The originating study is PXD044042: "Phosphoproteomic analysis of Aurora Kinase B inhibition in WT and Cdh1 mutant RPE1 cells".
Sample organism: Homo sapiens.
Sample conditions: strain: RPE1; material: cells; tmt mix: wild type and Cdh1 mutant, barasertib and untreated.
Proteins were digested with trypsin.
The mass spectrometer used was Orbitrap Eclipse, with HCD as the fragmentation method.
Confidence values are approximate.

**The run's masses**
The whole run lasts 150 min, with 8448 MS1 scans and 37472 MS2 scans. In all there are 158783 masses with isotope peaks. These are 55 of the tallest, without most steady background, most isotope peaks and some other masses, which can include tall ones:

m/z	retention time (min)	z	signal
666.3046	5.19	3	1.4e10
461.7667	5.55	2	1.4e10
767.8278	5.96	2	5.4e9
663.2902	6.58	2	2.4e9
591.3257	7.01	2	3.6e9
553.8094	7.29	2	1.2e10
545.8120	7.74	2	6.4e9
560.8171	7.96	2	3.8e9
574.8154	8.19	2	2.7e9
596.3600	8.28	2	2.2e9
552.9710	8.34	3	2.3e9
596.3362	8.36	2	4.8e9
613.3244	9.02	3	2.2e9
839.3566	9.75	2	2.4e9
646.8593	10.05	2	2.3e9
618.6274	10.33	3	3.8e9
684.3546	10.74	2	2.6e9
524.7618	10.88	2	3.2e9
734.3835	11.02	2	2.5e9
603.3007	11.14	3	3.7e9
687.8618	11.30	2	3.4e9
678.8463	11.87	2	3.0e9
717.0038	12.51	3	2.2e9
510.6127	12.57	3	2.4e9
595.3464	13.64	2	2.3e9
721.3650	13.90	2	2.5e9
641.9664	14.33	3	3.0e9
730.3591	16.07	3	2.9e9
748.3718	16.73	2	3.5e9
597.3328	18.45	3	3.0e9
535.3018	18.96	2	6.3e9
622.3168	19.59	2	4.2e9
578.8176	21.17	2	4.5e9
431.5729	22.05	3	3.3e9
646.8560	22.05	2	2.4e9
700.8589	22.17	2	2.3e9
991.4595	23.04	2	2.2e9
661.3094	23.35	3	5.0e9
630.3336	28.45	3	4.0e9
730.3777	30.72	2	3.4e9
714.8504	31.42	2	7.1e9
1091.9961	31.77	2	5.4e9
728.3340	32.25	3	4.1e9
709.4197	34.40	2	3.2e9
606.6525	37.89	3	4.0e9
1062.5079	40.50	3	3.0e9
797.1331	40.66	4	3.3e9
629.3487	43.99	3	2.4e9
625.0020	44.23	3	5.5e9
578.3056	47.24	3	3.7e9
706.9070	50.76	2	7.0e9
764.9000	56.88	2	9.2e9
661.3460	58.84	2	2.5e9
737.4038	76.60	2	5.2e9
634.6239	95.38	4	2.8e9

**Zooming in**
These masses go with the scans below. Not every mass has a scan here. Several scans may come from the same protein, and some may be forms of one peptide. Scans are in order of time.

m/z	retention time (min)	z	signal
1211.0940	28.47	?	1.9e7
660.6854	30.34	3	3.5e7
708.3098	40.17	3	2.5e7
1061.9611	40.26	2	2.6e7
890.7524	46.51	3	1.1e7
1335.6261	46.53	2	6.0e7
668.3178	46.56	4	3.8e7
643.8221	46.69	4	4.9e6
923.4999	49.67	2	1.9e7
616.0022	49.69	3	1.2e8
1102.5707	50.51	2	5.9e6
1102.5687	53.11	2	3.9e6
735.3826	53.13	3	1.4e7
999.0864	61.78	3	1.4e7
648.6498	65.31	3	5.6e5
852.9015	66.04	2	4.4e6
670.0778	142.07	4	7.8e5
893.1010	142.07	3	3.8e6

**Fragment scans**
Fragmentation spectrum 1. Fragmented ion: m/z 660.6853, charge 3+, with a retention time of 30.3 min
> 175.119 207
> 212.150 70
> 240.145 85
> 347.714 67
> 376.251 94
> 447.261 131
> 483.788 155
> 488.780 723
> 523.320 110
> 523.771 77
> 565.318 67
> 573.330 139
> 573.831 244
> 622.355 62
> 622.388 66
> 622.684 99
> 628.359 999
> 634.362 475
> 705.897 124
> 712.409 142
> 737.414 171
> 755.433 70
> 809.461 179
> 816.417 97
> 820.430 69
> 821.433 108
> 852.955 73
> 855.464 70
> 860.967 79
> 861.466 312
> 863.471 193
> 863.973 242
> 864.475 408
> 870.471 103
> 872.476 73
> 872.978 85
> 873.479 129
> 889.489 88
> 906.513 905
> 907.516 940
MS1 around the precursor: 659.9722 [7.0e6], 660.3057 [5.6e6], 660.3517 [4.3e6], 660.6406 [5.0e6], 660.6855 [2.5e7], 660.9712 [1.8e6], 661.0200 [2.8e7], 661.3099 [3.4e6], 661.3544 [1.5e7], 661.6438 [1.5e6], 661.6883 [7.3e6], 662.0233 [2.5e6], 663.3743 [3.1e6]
Proposed sequence: (+304.21)-AFVDRT(+79.97)PPPAAVAQR, 99%
Matched peaks: [(175.119, "y1"), (376.251, "b1"), (447.261, "b5++"), (488.780, "b6-H3PO4++"), (523.320, "b2"), (573.330, "y11-H3PO4++"), (622.388, "b3"), (634.362, "b9-H3PO4++"), (712.409, "y7"), (737.414, "b4"), (809.461, "y8"), (889.489, "y9-NH3"), (906.513, "y9"), (907.516, "y9 isotope")]

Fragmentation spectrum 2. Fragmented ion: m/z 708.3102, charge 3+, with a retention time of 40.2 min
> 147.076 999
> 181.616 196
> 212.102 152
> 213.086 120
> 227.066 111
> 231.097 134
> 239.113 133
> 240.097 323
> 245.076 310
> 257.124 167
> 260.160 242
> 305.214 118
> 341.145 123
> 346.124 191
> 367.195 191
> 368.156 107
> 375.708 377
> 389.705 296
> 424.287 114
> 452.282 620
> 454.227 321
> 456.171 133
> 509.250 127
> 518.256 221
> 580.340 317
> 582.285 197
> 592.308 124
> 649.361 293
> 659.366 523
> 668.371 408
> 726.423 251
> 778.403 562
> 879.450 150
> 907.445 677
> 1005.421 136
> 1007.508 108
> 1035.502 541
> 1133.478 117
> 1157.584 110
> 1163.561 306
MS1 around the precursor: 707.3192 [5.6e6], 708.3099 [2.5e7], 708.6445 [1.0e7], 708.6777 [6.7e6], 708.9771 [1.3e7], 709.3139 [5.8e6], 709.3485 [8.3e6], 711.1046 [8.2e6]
Proposed sequence: (+304.21)-FQS(+79.97)EEQQQTEDELQ, 99%
Matched peaks: [(147.076, "y1"), (213.086, "internal TE-H2O"), (227.066, "internal ED-H2O"), (231.097, "internal TE"), (245.076, "internal ED"), (257.124, "internal QQ"), (260.160, "y2"), (305.214, "whole tag"), (346.124, "internal TED"), (424.287, "a1"), (452.282, "b1"), (580.340, "b2"), (649.361, "b3-H3PO4"), (778.403, "b4-H3PO4"), (907.445, "b5-H3PO4"), (1005.421, "b5"), (1035.502, "b6-H3PO4"), (1133.478, "b6"), (1163.561, "b7-H3PO4")]

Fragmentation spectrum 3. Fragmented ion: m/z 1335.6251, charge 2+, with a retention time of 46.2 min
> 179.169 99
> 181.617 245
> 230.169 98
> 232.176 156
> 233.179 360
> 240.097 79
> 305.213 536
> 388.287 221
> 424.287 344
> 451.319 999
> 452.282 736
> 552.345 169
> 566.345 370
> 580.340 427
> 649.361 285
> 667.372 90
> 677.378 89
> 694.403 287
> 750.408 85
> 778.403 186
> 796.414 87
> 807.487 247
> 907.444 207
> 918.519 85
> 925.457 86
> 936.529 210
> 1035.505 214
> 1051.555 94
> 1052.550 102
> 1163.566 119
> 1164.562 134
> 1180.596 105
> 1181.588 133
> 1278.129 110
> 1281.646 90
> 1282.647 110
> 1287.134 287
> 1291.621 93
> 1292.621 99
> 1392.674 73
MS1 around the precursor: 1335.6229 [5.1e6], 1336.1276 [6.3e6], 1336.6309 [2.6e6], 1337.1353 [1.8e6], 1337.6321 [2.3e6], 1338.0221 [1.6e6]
Against scan 2, the neutral mass is about 547.33 Da heavier. Recurring here: scan 2's b1 and b2. Shifted by that mass: scan 2's y1 to 694.403 (y3 here), y2 to 807.487 (y4 here).
Proposed sequence: (+304.21)-FQS(+79.97)EEQQQTEDELQDK(+304.21), 90% / (+304.21)-FQSEEQQQT(+79.97)EDELQDK(+304.21), 10%
The fragments leave the site open.
Matched peaks (top candidate): [(305.213, "whole tag"), (424.287, "a1"), (451.319, "y1"), (452.282, "b1"), (552.345, "a2"), (566.345, "y2"), (580.340, "b2"), (649.361, "b3-H3PO4"), (677.378, "y3-NH3"), (694.403, "y3"), (778.403, "b4-H3PO4"), (807.487, "y4"), (907.444, "b5-H3PO4"), (918.519, "y5-H2O"), (936.529, "y5"), (1035.505, "b6-H3PO4"), (1051.555, "y6"), (1052.550, "y6 isotope"), (1163.566, "b7-H3PO4"), (1164.562, "b7-H3PO4 isotope"), (1180.596, "y7"), (1281.646, "y8"), (1282.647, "y8 isotope"), (1291.621, "b8-H3PO4"), (1292.621, "b8-H3PO4 isotope"), (1392.674, "b9-H3PO4")]

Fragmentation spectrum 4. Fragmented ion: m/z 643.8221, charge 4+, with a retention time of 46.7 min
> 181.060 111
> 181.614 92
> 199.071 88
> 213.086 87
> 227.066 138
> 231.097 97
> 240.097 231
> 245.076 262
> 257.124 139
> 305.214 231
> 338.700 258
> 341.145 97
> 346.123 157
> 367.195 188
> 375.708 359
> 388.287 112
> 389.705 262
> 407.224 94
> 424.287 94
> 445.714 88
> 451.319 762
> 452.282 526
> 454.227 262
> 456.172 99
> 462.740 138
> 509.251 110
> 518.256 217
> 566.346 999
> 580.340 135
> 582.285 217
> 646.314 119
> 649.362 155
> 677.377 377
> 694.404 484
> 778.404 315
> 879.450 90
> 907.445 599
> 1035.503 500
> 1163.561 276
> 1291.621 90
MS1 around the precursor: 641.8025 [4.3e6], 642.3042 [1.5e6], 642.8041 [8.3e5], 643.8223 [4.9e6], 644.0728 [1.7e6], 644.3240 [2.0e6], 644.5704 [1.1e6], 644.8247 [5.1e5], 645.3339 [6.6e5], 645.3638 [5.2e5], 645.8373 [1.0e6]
Against scan 3, the neutral mass is about 97.98 Da lighter. Shared peaks include that scan's b1, b2, y1, y2 and y3.
Proposed sequence: (+304.21)-FQS(-18.01)EEQQQTEDELQDK(+304.21), 80% / (+304.21)-FQSE(-18.01)EQQQTEDELQDK(+304.21), 5%
The fragments leave the site open.
Matched peaks (top candidate): [(181.060, "internal S(-18.01)E-H2O"), (199.071, "internal S(-18.01)E"), (213.086, "internal TE-H2O"), (227.066, "internal ED-H2O"), (231.097, "internal TE"), (245.076, "internal ED"), (257.124, "internal QQ"), (305.214, "whole tag"), (338.700, "y3-H2O++"), (346.123, "internal TED"), (424.287, "a1"), (451.319, "y1"), (452.282, "b1"), (456.172, "internal QS(-18.01)EE"), (566.346, "y2"), (580.340, "b2"), (582.285, "y7-NH3++"), (649.362, "b3"), (677.377, "y3-NH3"), (694.404, "y3"), (778.404, "b4"), (879.450, "a5"), (907.445, "b5"), (1035.503, "b6"), (1163.561, "b7"), (1291.621, "b8")]

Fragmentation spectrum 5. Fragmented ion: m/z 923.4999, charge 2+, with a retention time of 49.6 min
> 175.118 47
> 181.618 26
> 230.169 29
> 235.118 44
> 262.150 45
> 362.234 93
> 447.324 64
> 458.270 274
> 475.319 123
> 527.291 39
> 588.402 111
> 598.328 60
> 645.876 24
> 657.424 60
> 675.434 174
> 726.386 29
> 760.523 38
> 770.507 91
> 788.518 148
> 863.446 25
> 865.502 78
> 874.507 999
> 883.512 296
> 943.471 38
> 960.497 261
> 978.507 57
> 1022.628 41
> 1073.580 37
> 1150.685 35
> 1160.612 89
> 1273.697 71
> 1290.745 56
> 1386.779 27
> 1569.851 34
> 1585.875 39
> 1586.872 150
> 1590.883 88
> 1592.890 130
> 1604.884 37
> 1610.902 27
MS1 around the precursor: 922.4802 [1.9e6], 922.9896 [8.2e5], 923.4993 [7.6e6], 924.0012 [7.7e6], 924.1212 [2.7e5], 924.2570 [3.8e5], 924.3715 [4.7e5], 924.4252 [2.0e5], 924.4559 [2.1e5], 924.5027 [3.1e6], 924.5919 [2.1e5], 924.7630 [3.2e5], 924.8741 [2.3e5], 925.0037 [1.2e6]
Proposed sequence: (+304.21)-GILSLPHQAS(+79.97)PVSR, 99%
Matched peaks: [(175.118, "y1"), (235.118, "internal PH"), (262.150, "y2"), (362.234, "b1"), (447.324, "a2"), (458.270, "y4"), (475.319, "b2"), (527.291, "y5-H3PO4"), (588.402, "b3"), (598.328, "y6-H3PO4"), (645.876, "b10-H3PO4++"), (657.424, "b4-H2O"), (675.434, "b4"), (726.386, "y7-H3PO4"), (760.523, "a5"), (770.507, "b5-H2O"), (788.518, "b5"), (863.446, "y8-H3PO4"), (874.507, "precursor-H3PO4++"), (960.497, "y9-H3PO4"), (1022.628, "b7"), (1073.580, "y10-H3PO4"), (1150.685, "b8"), (1160.612, "y11-H3PO4"), (1273.697, "y12-H3PO4"), (1290.745, "b10-H3PO4"), (1386.779, "y13-H3PO4")]

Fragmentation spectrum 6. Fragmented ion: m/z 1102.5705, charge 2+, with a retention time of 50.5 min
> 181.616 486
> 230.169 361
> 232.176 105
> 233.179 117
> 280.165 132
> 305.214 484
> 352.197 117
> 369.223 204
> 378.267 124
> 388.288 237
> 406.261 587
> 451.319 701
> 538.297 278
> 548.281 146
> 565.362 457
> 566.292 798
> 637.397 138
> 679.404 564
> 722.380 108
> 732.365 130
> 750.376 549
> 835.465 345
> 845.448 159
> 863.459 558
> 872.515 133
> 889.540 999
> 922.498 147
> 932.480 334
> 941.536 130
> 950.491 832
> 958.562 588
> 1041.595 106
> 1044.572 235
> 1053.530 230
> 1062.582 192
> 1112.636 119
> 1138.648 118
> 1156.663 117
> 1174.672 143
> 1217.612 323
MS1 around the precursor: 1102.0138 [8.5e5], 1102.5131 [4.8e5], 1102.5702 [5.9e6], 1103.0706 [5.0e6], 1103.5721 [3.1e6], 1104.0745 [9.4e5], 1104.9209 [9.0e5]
Proposed sequence: (+304.21)-TC(+57.02)PSLSPTS(+79.97)PLNNK(+304.21), 85% / (+304.21)-TC(+57.02)PSLS(+79.97)PTSPLNNK(+304.21), 10%
The fragments leave the site open.
Matched peaks (top candidate): [(305.214, "whole tag"), (378.267, "a1"), (406.261, "b1"), (451.319, "y1"), (538.297, "a2"), (548.281, "b2-H2O"), (565.362, "y2"), (566.292, "b2"), (679.404, "y3"), (722.380, "a4"), (732.365, "b4-H2O"), (750.376, "b4"), (835.465, "a5"), (845.448, "b5-H2O"), (863.459, "b5"), (872.515, "y5-NH3"), (889.540, "y5"), (922.498, "a6"), (932.480, "b6-H2O"), (950.491, "b6"), (958.562, "y6-H3PO4"), (1156.663, "y8-H3PO4"), (1217.612, "b9-H3PO4")]

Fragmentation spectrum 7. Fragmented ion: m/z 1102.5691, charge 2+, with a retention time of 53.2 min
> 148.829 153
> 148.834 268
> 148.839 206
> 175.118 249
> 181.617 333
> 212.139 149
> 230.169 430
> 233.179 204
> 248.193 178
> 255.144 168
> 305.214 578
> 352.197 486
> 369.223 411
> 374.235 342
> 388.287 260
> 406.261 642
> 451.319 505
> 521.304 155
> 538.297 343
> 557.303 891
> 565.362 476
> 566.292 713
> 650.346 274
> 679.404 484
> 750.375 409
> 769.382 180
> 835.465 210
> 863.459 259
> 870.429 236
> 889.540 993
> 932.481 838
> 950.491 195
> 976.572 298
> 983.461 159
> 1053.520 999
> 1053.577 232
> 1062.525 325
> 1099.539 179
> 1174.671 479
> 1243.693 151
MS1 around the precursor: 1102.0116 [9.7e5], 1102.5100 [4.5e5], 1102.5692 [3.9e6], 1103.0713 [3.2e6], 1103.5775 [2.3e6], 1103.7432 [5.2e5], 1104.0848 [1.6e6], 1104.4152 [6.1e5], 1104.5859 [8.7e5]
Same precursor as scan 6, but 3 min later. A modification may sit on another residue here, which would move the fragments between the two sites. The peaks in common include that scan's b1, b2, b4, b5, y1, y2, y3 and y5.
Proposed sequence: (+304.21)-TC(+57.02)PSLS(+79.97)PTSPLNNK(+304.21), 95%
Matched peaks: [(305.214, "whole tag"), (406.261, "b1"), (451.319, "y1"), (538.297, "a2"), (565.362, "y2"), (566.292, "b2"), (679.404, "y3"), (750.375, "b4"), (835.465, "a5"), (863.459, "b5"), (889.540, "y5"), (932.481, "b6-H3PO4"), (976.572, "y6"), (1053.577, "precursor-H3PO4++"), (1174.671, "y8"), (1243.693, "y9-H3PO4")]

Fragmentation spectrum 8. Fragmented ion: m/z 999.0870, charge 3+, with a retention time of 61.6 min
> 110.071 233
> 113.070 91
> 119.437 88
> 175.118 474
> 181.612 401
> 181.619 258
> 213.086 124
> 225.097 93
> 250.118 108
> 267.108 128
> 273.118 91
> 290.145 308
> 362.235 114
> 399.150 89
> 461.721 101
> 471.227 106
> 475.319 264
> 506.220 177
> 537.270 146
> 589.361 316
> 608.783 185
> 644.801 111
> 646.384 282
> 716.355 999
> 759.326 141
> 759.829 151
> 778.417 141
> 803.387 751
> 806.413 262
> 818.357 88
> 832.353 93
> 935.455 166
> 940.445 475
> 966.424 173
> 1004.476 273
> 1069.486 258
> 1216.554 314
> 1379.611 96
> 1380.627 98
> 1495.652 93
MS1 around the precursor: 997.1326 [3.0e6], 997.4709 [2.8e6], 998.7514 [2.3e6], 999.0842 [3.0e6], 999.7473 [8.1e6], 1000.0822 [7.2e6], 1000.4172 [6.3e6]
Proposed sequence: not identified

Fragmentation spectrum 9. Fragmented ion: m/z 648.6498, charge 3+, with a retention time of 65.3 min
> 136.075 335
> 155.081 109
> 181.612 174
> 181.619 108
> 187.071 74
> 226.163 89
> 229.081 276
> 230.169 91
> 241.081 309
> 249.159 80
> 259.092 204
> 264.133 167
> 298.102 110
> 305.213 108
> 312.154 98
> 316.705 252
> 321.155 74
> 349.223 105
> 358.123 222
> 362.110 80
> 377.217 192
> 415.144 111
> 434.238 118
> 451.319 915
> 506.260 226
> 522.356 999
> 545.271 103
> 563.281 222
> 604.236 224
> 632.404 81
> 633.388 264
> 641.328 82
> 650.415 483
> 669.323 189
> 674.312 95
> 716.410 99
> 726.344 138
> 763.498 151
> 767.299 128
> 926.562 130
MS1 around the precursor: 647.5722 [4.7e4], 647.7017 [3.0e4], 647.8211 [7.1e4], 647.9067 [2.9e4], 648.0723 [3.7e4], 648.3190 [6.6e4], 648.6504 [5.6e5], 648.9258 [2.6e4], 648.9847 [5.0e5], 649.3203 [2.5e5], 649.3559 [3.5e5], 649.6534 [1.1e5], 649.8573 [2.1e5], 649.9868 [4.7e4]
Proposed sequence: (+42.01)-GEEGPPS(+79.97)LEYIQAK(+304.21), 99%
Matched peaks: [(136.075, "immonium Y"), (155.081, "internal GP"), (187.071, "internal EG"), (226.163, "y1++"), (229.081, "b2"), (241.081, "internal EE-H2O"), (259.092, "internal EE"), (305.213, "whole tag"), (358.123, "b3"), (362.110, "internal PPS(+79.97)"), (415.144, "b4"), (451.319, "y1"), (522.356, "y2"), (604.236, "internal PPS(+79.97)LE"), (632.404, "y3-H2O"), (633.388, "y3-NH3"), (650.415, "y3"), (716.410, "y10-H3PO4++"), (763.498, "y4"), (767.299, "internal PPS(+79.97)LEY"), (926.562, "y5")]

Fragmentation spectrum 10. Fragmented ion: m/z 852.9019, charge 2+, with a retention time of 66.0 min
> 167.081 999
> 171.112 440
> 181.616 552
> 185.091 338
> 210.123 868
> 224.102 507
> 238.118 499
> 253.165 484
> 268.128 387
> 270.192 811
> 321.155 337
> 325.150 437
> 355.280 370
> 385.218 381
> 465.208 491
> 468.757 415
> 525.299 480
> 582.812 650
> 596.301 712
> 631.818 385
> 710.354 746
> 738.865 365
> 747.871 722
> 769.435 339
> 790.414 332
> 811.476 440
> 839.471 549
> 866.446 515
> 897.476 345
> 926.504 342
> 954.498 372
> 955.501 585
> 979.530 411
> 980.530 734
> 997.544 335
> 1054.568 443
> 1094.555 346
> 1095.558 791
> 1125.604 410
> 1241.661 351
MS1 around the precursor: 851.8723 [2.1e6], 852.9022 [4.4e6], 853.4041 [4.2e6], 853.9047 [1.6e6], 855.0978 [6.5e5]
Proposed sequence: unidentified

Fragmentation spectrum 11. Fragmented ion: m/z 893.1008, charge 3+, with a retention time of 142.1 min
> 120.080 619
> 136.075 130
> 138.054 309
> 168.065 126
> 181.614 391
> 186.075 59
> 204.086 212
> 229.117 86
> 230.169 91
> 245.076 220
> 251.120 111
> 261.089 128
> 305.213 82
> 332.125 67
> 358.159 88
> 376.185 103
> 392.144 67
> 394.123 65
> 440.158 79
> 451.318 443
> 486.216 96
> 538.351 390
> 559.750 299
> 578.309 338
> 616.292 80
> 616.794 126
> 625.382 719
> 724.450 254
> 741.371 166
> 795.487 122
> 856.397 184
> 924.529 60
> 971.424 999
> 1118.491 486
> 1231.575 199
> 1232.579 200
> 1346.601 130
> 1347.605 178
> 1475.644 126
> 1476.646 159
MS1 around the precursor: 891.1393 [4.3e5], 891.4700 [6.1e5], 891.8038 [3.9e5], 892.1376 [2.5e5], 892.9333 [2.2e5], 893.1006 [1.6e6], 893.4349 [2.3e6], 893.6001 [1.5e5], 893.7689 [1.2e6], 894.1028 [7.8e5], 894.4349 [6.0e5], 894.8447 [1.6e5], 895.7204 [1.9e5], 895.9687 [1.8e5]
Proposed sequence: (+304.21)-GSEYDDFLDEFMEAVSSK(+304.21), 99%
Matched peaks: [(120.080, "immonium F"), (136.075, "immonium Y"), (229.117, "internal LD"), (245.076, "internal DE"), (261.089, "internal ME"), (305.213, "whole tag"), (332.125, "internal MEA"), (358.159, "internal LDE"), (376.185, "internal DFL"), (392.144, "internal DEF"), (394.123, "internal YDD"), (451.318, "y1"), (538.351, "y2"), (578.309, "b3"), (625.382, "y3"), (724.450, "y4"), (741.371, "b4"), (795.487, "y5"), (856.397, "b5"), (924.529, "y6"), (971.424, "b6"), (1118.491, "b7"), (1231.575, "b8"), (1232.579, "b8 isotope"), (1346.601, "b9"), (1347.605, "b9 isotope"), (1475.644, "b10"), (1476.646, "b10 isotope")]

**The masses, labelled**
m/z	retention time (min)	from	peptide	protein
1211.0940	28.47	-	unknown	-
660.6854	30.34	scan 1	(+304.21)-AFVDRT(+79.97)PPPAAVAQR	TJAP1
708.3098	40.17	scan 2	(+304.21)-FQS(+79.97)EEQQQTEDELQ	CSN2 of Bos taurus, a contaminant
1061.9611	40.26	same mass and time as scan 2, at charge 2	(+304.21)-FQS(+79.97)EEQQQTEDELQ	CSN2 of Bos taurus, a contaminant
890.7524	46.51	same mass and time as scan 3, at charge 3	(+304.21)-FQS(+79.97)EEQQQTEDELQDK(+304.21) (site uncertain)	CSN2 of Bos taurus, a contaminant
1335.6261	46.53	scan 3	(+304.21)-FQS(+79.97)EEQQQTEDELQDK(+304.21) (site uncertain)	CSN2 of Bos taurus, a contaminant
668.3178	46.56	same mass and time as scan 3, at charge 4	(+304.21)-FQS(+79.97)EEQQQTEDELQDK(+304.21) (site uncertain)	CSN2 of Bos taurus, a contaminant
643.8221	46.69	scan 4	(+304.21)-FQS(-18.01)EEQQQTEDELQDK(+304.21) (site uncertain)	CSN2 of Bos taurus, a contaminant
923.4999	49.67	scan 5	(+304.21)-GILSLPHQAS(+79.97)PVSR	PIAS1
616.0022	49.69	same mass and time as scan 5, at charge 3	(+304.21)-GILSLPHQAS(+79.97)PVSR	PIAS1
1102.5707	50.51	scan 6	(+304.21)-TC(+57.02)PSLSPTS(+79.97)PLNNK(+304.21) (site uncertain)	PIAS1
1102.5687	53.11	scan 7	(+304.21)-TC(+57.02)PSLS(+79.97)PTSPLNNK(+304.21)	PIAS1
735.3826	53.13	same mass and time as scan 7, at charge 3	(+304.21)-TC(+57.02)PSLS(+79.97)PTSPLNNK(+304.21)	PIAS1
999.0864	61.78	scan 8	unknown	-
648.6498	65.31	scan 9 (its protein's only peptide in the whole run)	(+42.01)-GEEGPPS(+79.97)LEYIQAK(+304.21)	MTMR4 (rests on one peptide)
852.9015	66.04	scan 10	unknown	-
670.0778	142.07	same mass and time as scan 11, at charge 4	(+304.21)-GSEYDDFLDEFMEAVSSK(+304.21)	ME1
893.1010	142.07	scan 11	(+304.21)-GSEYDDFLDEFMEAVSSK(+304.21)	ME1

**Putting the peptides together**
- Scans 2, 3 and 4: 2 peptides of Beta-casein (CSN2, P02666, Bos taurus), a common contaminant. These scans cover residues 48-63 of its 224 residues.
- Scans 5, 6 and 7: 2 peptides of E3 SUMO-protein ligase PIAS1 (PIAS1, O75925). These scans cover residues 480-507 of its 651 residues.